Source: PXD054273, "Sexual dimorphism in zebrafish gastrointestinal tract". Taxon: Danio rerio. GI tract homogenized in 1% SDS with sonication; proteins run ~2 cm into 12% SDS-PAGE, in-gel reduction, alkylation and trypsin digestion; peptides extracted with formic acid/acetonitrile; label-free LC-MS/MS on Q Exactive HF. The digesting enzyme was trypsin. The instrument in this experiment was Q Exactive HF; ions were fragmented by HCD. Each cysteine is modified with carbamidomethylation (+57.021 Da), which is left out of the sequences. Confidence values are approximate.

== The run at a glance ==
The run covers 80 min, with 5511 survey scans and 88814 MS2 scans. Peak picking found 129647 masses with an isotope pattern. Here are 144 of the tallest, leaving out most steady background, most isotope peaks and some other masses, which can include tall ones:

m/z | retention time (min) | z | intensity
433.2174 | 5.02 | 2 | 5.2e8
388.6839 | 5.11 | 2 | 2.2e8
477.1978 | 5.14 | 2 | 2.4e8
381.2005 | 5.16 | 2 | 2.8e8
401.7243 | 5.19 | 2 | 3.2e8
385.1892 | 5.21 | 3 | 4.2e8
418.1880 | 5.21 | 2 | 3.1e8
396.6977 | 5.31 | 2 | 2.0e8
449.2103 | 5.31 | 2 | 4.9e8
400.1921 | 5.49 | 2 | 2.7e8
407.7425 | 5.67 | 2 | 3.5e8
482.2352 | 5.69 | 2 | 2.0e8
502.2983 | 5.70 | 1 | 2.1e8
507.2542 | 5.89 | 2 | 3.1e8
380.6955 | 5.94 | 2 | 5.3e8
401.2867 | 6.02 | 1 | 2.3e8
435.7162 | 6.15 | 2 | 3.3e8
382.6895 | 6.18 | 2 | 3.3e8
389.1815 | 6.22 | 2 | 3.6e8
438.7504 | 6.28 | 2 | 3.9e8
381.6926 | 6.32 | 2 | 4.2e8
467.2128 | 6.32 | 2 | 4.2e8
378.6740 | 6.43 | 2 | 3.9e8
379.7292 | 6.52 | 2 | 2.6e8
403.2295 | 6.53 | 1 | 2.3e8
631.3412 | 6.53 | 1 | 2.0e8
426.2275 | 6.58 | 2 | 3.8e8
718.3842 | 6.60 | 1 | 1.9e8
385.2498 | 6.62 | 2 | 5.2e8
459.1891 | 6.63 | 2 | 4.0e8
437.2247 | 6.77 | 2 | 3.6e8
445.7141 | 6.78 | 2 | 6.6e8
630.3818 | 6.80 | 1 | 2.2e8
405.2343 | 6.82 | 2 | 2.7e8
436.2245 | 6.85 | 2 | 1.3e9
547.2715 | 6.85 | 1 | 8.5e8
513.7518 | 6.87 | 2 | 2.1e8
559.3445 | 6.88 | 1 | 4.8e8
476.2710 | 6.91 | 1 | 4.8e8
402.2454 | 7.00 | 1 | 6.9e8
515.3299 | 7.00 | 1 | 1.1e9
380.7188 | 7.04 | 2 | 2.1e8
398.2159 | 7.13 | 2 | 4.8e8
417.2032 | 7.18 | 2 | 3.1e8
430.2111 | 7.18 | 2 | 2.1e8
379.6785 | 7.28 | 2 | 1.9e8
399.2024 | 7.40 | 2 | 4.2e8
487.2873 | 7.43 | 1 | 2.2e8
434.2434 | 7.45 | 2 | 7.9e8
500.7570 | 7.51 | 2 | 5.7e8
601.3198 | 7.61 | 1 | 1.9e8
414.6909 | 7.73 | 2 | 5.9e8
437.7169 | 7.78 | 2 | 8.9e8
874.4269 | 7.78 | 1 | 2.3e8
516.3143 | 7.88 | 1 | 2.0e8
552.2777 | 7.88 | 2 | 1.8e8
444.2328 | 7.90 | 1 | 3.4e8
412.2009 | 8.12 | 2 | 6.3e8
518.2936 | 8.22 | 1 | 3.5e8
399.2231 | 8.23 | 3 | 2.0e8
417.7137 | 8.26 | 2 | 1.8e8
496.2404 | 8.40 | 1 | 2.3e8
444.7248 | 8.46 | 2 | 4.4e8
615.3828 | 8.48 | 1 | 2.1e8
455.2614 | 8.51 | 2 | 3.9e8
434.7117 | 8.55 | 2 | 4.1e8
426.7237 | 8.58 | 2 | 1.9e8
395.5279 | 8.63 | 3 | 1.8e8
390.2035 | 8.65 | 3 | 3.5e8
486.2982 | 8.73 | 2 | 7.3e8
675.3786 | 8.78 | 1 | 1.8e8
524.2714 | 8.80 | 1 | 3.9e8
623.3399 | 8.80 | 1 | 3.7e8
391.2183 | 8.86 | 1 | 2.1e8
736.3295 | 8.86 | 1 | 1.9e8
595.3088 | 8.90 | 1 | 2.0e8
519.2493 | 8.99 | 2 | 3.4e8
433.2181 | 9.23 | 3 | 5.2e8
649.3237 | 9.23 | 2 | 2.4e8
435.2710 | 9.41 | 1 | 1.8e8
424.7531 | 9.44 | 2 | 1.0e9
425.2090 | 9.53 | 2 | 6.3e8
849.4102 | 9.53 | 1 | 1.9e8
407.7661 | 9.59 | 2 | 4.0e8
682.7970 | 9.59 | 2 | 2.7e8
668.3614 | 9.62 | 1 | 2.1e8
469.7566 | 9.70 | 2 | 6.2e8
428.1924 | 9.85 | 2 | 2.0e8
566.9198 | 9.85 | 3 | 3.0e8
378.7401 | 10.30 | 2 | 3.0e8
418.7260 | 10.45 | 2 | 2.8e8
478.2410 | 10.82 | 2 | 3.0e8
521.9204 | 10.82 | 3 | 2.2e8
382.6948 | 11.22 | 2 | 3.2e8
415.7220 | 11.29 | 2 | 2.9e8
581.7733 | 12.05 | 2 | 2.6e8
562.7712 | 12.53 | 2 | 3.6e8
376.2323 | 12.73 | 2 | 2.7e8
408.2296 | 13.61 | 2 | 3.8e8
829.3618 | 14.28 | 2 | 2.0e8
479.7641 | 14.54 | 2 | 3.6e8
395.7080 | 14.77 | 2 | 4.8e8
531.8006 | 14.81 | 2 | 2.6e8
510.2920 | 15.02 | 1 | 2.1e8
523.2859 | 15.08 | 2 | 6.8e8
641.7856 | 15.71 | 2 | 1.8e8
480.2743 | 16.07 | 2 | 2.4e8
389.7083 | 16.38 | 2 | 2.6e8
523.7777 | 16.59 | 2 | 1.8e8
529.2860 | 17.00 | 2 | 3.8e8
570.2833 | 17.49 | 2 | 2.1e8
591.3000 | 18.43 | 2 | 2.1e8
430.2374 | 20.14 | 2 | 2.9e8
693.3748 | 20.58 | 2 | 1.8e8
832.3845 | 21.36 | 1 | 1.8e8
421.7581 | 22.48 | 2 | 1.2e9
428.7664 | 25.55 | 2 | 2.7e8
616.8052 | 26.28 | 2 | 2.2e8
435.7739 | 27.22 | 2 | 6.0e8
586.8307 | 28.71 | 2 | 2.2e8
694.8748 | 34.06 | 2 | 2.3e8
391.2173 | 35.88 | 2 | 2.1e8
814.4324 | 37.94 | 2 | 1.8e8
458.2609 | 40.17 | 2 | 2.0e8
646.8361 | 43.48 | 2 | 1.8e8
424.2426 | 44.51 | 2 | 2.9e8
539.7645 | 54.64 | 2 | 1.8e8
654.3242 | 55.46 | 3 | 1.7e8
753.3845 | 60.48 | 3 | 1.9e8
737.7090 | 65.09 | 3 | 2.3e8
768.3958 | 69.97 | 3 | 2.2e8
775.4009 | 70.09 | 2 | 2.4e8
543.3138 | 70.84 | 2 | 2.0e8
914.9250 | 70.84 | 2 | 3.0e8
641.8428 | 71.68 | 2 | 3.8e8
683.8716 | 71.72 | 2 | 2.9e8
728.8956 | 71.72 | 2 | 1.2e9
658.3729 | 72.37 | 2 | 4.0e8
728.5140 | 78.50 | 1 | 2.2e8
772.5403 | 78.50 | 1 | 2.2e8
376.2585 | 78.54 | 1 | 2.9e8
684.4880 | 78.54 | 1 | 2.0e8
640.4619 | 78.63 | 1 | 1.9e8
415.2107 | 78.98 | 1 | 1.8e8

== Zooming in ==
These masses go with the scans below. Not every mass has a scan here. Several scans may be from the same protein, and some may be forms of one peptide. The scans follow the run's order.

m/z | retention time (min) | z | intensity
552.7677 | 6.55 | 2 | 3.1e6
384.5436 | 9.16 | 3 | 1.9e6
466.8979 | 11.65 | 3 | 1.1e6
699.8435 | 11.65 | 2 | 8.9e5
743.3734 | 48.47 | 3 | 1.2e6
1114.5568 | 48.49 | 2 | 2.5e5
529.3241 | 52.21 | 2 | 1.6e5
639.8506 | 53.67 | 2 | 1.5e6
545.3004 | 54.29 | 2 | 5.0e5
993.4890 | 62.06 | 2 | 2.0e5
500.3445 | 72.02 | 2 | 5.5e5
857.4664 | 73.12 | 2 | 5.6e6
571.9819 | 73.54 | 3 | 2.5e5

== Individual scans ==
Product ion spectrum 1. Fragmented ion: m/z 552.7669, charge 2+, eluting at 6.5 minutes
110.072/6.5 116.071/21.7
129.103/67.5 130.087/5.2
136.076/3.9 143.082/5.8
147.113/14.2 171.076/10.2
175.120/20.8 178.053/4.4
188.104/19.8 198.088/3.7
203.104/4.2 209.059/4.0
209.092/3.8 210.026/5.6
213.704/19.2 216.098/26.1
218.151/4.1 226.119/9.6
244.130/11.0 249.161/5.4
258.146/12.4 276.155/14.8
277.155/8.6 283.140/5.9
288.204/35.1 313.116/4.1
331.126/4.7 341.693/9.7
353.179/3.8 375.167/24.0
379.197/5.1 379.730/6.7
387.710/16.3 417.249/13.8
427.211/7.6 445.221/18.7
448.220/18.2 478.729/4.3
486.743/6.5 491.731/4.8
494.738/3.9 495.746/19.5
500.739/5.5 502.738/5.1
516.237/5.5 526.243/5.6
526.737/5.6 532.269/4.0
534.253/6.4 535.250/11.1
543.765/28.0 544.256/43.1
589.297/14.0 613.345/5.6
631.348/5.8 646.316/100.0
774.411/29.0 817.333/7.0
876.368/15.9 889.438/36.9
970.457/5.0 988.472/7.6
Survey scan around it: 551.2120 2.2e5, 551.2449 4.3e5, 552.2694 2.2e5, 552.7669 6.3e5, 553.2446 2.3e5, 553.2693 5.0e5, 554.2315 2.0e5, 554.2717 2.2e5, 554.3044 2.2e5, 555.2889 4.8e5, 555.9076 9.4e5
Best match: NTDKGGDEIR
Chance of being right: 0.99
Source protein: Vacuolar protein sorting-associated protein 35 (vps35, Q6ZM34)
Annotation:
m/z 175.120: y1
m/z 188.104: a2
m/z 198.088: b2-H2O
m/z 216.098: b2
m/z 244.130: internal DK
m/z 288.204: y2
m/z 313.116: b3-H2O
m/z 331.126: b3
m/z 379.197: y7-NH3++
m/z 387.710: y7++
m/z 417.249: y3
m/z 445.221: y8++
m/z 486.743: y9-H2O++
m/z 495.746: y9++
m/z 516.237: b5
m/z 532.269: y4
m/z 543.765: parent-H2O++
m/z 544.256: parent-NH3++
m/z 589.297: y5
m/z 646.316: y6
m/z 774.411: y7
m/z 817.333: b8
m/z 889.438: y8

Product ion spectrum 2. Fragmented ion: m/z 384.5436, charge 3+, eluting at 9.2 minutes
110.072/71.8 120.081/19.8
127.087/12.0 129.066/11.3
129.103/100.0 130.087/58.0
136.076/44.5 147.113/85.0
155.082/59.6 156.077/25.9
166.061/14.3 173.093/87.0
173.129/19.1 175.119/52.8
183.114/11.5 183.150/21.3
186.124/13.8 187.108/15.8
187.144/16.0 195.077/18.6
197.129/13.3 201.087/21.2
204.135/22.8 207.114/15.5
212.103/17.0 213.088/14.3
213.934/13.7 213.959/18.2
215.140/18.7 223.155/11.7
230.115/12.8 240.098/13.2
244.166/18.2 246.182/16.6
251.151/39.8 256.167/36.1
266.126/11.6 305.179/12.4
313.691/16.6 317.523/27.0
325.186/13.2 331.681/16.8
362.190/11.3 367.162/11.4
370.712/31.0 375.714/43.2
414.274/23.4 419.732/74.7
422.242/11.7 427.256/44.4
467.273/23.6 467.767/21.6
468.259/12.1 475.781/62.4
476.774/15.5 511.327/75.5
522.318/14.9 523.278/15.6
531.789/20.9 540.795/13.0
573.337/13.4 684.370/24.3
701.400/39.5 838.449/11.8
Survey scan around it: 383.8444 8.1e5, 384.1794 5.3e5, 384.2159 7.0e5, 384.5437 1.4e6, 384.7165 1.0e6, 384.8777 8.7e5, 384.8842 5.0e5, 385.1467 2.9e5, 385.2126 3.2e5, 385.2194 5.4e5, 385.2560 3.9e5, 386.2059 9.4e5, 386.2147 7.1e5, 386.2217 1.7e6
Best match: AELHQNVNVK
Chance of being right: 0.99
Source protein: Vacuolar protein sorting-associated protein 35 (vps35, Q6ZM34)
Annotation:
m/z 110.072: Imm-H
m/z 129.103: y1-H2O
m/z 130.087: y1-NH3
m/z 147.113: y1
m/z 173.093: a2
m/z 201.087: b2
m/z 246.182: y2
m/z 419.732: y7++
m/z 531.789: y9-H2O++
m/z 540.795: y9++
m/z 573.337: y5
m/z 684.370: y6-NH3
m/z 701.400: y6
m/z 838.449: y7

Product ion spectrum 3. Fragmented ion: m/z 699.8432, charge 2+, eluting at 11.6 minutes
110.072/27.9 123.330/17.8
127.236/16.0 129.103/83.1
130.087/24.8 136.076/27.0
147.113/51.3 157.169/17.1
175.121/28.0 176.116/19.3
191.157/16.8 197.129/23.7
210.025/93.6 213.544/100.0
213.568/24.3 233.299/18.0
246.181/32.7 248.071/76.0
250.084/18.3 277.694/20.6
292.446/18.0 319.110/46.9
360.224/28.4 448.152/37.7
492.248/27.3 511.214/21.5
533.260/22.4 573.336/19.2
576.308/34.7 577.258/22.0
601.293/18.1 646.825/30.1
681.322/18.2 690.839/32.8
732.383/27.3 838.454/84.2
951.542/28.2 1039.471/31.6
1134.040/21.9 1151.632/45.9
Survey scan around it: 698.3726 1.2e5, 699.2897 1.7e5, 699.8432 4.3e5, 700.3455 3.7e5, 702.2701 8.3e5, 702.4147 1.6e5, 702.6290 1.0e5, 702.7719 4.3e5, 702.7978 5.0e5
Compared with scan 2, the neutral mass is about 247.06 Da heavier. Shared peaks include that scan's y1, y2, y5 and y7. Shifted by that mass: that scan's b2 to 448.152 (b4 here).
Best match: SCAELHQNVNVK
Chance of being right: 0.99
Source protein: Vacuolar protein sorting-associated protein 35 (vps35, Q6ZM34)
Annotation:
m/z 110.072: Imm-H
m/z 129.103: y1-H2O
m/z 130.087: y1-NH3
m/z 147.113: y1
m/z 246.181: y2
m/z 248.071: b2
m/z 319.110: b3
m/z 360.224: y3
m/z 448.152: b4
m/z 573.336: y5
m/z 576.308: y10++
m/z 577.258: b10++
m/z 690.839: parent-H2O++
m/z 838.454: y7
m/z 951.542: y8
m/z 1039.471: b9
m/z 1151.632: y10

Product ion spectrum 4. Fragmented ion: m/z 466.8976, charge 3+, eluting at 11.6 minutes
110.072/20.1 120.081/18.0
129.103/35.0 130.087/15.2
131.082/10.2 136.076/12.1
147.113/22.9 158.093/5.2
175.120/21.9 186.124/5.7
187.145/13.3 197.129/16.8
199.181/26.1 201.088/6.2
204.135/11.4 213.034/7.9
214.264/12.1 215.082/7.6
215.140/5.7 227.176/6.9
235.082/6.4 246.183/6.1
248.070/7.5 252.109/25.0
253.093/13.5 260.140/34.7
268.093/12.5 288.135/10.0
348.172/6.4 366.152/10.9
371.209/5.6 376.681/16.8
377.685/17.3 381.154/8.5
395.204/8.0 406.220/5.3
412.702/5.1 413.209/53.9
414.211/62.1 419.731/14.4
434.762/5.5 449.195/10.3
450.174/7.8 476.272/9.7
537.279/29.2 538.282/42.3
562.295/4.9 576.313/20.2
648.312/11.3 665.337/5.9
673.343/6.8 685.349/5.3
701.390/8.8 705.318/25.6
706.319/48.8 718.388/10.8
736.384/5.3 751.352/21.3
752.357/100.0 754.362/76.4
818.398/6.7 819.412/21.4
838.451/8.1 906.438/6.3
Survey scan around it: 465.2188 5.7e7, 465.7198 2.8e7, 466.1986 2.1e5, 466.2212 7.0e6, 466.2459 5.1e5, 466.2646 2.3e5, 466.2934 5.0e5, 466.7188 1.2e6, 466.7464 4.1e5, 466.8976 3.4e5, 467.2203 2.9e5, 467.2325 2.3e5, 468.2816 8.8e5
The same neutral mass as scan 3, in a different charge state and at about the same time. Shared peaks include scan 3's b2, y1, y2, y7 and y10++.
Best match: SCAELHQNVNVK
Chance of being right: 0.90
Source protein: Vacuolar protein sorting-associated protein 35 (vps35, Q6ZM34)
Annotation:
m/z 110.072: Imm-H
m/z 129.103: y1-H2O
m/z 130.087: y1-NH3
m/z 147.113: y1
m/z 246.183: y2
m/z 248.070: b2
m/z 419.731: y7++
m/z 476.272: y8++
m/z 576.313: y10++
m/z 701.390: y6
m/z 838.451: y7

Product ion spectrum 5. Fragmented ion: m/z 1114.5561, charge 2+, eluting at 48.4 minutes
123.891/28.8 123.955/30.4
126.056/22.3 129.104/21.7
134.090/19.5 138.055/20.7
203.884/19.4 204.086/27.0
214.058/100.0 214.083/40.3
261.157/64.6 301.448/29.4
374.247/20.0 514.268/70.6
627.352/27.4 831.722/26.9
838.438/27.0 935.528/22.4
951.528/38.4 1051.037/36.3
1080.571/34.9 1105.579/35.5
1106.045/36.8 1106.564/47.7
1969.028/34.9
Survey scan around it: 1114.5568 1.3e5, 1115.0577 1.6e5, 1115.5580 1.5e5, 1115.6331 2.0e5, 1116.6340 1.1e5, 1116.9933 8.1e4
Best match: IREDLPNLEASEETEQINK
Chance of being right: 0.90
Source protein: Vacuolar protein sorting-associated protein 35 (vps35, Q6ZM34)
Annotation:
m/z 129.104: y1-H2O
m/z 261.157: y2
m/z 514.268: b4
m/z 627.352: b5
m/z 838.438: b7
m/z 951.528: b8
m/z 1080.571: b9
m/z 1106.045: parent-NH3++

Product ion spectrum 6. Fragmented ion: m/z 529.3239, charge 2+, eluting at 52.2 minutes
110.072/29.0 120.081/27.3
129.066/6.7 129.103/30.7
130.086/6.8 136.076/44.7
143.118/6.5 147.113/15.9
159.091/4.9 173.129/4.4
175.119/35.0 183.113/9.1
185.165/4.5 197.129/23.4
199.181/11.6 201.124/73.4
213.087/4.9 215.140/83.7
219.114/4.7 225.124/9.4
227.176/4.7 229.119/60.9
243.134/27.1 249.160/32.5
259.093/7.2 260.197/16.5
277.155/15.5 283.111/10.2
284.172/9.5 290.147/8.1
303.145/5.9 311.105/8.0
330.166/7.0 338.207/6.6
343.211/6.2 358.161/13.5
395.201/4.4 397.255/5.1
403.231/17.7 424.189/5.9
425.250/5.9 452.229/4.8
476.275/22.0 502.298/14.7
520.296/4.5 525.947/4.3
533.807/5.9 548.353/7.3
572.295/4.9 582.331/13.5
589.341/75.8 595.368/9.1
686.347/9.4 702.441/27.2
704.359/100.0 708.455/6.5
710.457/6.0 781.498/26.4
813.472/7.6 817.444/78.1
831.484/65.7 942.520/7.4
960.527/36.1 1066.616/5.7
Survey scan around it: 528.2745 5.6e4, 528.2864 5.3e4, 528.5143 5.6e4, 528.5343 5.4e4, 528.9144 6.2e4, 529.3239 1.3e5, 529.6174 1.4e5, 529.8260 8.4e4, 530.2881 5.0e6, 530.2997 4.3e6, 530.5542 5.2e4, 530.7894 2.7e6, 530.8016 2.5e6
Best match: YLASLLLHK
Chance of being right: 0.70
Could also be: anything else, 0.30
Source protein: DDB1- and CUL4-associated factor 1 (dcaf1, A0AC58GCH7), if the peptide is right
Annotation:
m/z 110.072: Imm-H
m/z 129.103: y1-H2O
m/z 130.086: y1-NH3
m/z 136.076: Imm-Y
m/z 147.113: y1
m/z 249.160: a2
m/z 277.155: b2
m/z 284.172: y2
m/z 397.255: y3
m/z 710.457: y6
m/z 781.498: y7

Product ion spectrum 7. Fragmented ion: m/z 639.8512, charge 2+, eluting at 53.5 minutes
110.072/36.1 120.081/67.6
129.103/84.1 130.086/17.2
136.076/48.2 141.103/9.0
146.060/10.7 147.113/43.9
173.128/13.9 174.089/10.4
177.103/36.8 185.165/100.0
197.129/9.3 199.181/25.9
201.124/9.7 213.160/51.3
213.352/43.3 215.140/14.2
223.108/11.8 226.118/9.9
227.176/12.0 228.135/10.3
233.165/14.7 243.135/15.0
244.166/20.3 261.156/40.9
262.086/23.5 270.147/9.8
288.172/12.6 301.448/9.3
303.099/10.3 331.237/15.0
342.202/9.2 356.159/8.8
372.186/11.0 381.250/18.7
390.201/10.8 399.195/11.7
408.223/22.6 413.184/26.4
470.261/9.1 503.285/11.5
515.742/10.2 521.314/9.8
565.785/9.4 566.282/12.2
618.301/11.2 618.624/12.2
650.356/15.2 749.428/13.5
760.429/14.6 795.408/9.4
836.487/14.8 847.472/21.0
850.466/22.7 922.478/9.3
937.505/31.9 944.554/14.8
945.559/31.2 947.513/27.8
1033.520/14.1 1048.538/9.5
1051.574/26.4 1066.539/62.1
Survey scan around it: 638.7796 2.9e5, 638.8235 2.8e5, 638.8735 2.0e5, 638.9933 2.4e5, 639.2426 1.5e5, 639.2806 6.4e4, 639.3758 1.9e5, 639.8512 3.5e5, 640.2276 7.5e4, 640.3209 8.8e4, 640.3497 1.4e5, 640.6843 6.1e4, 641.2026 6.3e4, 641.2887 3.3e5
Best match: VLESTVEIFNK
Chance of being right: 0.99
Source protein: Vacuolar protein sorting-associated protein 35 (vps35, Q6ZM34)
Annotation:
m/z 120.081: Imm-F
m/z 129.103: y1-H2O
m/z 130.086: y1-NH3
m/z 147.113: y1
m/z 185.165: a2
m/z 213.160: b2
m/z 261.156: y2
m/z 342.202: b3
m/z 390.201: internal EIF
m/z 408.223: y3
m/z 521.314: y4
m/z 650.356: y5
m/z 749.428: y6
m/z 850.466: y7
m/z 937.505: y8
m/z 1048.538: y9-H2O
m/z 1066.539: y9

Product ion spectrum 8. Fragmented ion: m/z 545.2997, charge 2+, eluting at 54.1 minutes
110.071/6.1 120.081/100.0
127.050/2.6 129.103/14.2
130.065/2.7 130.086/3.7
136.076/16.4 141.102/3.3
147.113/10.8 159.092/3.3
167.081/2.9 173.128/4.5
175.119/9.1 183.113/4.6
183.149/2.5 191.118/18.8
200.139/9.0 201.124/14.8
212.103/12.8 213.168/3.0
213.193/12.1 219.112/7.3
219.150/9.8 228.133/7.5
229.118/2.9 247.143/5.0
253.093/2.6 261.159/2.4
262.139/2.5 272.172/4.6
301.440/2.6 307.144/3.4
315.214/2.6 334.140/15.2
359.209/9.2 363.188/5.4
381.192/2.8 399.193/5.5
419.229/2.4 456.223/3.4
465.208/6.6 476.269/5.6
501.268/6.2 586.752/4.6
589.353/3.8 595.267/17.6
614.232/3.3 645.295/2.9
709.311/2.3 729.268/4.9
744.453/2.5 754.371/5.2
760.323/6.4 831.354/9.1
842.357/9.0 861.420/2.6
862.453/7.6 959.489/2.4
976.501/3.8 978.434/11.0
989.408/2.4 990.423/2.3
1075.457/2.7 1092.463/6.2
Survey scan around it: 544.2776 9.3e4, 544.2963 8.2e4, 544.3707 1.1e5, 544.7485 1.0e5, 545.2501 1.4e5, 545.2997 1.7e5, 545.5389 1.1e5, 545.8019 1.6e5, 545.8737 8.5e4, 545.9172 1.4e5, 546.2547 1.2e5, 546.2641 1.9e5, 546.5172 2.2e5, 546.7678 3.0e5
Best match: LNSWLLSEK
Chance of being right: 0.90
Source protein: Protein kish-B (tmem167b, Q6AZW1)
Annotation:
m/z 129.103: y1-H2O
m/z 130.086: y1-NH3
m/z 147.113: y1
m/z 159.092: Imm-W
m/z 200.139: a2
m/z 228.133: b2
m/z 363.188: y3
m/z 476.269: y4
m/z 589.353: y5
m/z 862.453: y7
m/z 959.489: y8-NH3
m/z 976.501: y8

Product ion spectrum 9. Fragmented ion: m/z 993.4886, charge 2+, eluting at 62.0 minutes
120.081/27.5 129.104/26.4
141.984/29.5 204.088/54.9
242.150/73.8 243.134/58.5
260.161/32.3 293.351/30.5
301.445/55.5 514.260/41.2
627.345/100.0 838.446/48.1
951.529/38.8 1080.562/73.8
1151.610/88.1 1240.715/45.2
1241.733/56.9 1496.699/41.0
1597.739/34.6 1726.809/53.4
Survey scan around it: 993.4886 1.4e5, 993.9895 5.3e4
Against scan 5, the neutral mass is about 242.13 Da lighter. Recurring here: scan 5's b4, b5, b7, b8 and b9.
Best match: IREDLPNLEASEETEQI
Chance of being right: 0.99
Source protein: Vacuolar protein sorting-associated protein 35 (vps35, Q6ZM34)
Annotation:
m/z 242.150: y2-H2O
m/z 243.134: y2-NH3
m/z 260.161: y2
m/z 514.260: b4
m/z 627.345: b5
m/z 838.446: b7
m/z 951.529: b8
m/z 1080.562: b9
m/z 1151.610: b10
m/z 1496.699: b13
m/z 1597.739: b14
m/z 1726.809: b15

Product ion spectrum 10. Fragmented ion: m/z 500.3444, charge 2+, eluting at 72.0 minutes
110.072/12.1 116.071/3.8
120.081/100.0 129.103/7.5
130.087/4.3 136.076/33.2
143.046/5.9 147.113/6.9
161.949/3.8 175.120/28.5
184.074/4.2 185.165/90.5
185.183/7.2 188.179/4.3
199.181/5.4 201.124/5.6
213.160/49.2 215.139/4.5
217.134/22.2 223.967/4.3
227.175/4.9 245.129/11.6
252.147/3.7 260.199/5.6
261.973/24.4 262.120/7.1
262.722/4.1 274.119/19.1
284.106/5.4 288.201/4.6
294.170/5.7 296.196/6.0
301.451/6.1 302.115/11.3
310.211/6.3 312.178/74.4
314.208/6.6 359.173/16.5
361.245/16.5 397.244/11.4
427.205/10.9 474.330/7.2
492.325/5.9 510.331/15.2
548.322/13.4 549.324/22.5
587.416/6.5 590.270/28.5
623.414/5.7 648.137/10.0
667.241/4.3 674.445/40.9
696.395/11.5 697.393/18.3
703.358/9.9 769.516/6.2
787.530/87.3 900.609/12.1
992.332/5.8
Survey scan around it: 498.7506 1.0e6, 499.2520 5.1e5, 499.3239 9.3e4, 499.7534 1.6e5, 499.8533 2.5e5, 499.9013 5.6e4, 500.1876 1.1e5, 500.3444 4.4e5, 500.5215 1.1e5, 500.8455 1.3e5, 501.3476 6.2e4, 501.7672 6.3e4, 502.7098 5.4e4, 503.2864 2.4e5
Best match: VLLSLLTIK
Chance of being right: 0.99
Source protein: DDB1- and CUL4-associated factor 1 (dcaf1, A0AC58GCH7)
Annotation:
m/z 129.103: y1-H2O
m/z 130.087: y1-NH3
m/z 147.113: y1
m/z 185.165: a2
m/z 213.160: b2
m/z 260.199: y2
m/z 296.196: internal LLS-H2O
m/z 314.208: internal LLS
m/z 361.245: y3
m/z 474.330: y4
m/z 587.416: y5
m/z 674.445: y6
m/z 769.516: y7-H2O
m/z 787.530: y7
m/z 900.609: y8

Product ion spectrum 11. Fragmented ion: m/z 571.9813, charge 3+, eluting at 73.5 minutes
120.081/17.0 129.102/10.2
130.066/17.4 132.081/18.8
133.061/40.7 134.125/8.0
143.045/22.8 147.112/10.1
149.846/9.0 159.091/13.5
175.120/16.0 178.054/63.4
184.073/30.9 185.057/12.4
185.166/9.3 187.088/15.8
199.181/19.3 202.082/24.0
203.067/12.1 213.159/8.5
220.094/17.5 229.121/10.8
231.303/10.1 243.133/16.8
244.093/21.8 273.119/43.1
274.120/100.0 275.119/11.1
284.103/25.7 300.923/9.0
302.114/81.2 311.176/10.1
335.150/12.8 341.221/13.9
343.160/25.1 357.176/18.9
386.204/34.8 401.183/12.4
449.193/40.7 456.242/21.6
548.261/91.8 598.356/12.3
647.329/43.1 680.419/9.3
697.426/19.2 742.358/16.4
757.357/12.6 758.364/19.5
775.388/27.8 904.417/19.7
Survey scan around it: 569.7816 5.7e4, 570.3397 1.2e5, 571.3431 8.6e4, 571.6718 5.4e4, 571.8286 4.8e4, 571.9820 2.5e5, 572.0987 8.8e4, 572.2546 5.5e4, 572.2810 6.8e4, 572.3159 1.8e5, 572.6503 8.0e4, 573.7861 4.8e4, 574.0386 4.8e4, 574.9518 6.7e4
Best match: QIVLSGVLEQVVNCR
Chance of being right: 0.99
Source protein: Vacuolar protein sorting-associated protein 35 (vps35, Q6ZM34)
Annotation:
m/z 175.120: y1
m/z 335.150: y2
m/z 341.221: b3
m/z 357.176: internal EQV
m/z 449.193: y3
m/z 456.242: internal EQVV
m/z 548.261: y4
m/z 598.356: b6
m/z 647.329: y5
m/z 697.426: b7
m/z 758.364: y6-NH3
m/z 775.388: y6

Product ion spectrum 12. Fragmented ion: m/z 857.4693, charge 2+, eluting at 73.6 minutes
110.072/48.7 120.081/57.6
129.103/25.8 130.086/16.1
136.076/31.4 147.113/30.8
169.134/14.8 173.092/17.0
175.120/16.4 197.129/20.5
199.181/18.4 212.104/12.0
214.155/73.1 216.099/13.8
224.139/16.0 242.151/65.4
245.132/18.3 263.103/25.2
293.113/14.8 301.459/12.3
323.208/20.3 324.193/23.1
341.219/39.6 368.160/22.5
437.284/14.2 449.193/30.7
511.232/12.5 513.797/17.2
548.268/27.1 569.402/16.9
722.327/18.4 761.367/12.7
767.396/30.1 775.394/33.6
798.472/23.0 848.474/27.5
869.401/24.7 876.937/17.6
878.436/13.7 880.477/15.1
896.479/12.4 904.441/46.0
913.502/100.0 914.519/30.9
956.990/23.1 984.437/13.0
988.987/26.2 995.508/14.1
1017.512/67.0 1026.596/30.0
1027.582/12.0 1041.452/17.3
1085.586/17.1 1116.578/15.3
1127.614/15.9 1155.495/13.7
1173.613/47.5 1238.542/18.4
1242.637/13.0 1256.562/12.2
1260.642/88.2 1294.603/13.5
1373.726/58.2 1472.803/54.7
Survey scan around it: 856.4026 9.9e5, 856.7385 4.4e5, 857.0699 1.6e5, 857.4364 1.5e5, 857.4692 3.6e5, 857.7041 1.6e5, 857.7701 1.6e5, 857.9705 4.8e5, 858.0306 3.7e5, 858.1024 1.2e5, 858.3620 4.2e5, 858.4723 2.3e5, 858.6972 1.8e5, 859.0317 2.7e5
The same neutral mass as scan 11, at another charge and at about the same time. Shared peaks include scan 11's b3, y1, y3, y4 and y6.
Best match: QIVLSGVLEQVVNCR
Chance of being right: 0.99
Source protein: Vacuolar protein sorting-associated protein 35 (vps35, Q6ZM34)
Annotation:
m/z 175.120: y1
m/z 214.155: a2
m/z 224.139: b2-H2O
m/z 242.151: b2
m/z 323.208: b3-H2O
m/z 324.193: b3-NH3
m/z 341.219: b3
m/z 437.284: b4-NH3
m/z 449.193: y3
m/z 548.268: y4
m/z 775.394: y6
m/z 848.474: parent-H2O++
m/z 904.441: y7
m/z 1017.512: y8
m/z 1116.578: y9
m/z 1173.613: y10
m/z 1242.637: y11-H2O
m/z 1260.642: y11
m/z 1373.726: y12
m/z 1472.803: y13

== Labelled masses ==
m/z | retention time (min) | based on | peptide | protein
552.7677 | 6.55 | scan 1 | NTDKGGDEIR | vps35
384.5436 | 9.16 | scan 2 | AELHQNVNVK | vps35
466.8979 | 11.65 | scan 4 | SCAELHQNVNVK | vps35
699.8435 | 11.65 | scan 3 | SCAELHQNVNVK | vps35
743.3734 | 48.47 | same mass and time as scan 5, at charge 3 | IREDLPNLEASEETEQINK | vps35
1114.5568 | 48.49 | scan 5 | IREDLPNLEASEETEQINK | vps35
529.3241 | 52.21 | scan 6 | YLASLLLHK (uncertain) | dcaf1, if the peptide is right
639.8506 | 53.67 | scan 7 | VLESTVEIFNK | vps35
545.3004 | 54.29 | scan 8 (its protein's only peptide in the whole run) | LNSWLLSEK | tmem167b (rests on one peptide)
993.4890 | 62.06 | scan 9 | IREDLPNLEASEETEQI | vps35
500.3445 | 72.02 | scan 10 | VLLSLLTIK | dcaf1
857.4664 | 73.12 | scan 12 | QIVLSGVLEQVVNCR | vps35
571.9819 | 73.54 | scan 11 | QIVLSGVLEQVVNCR | vps35

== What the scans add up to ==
- Scans 1, 2, 3, 4, 5, 7, 9, 11 and 12: 7 peptides of Vacuolar protein sorting-associated protein 35 (vps35, Q6ZM34). These scans cover residues 275-289, 320-331, 407-417, 717-726 and 785-803 of its 831 residues.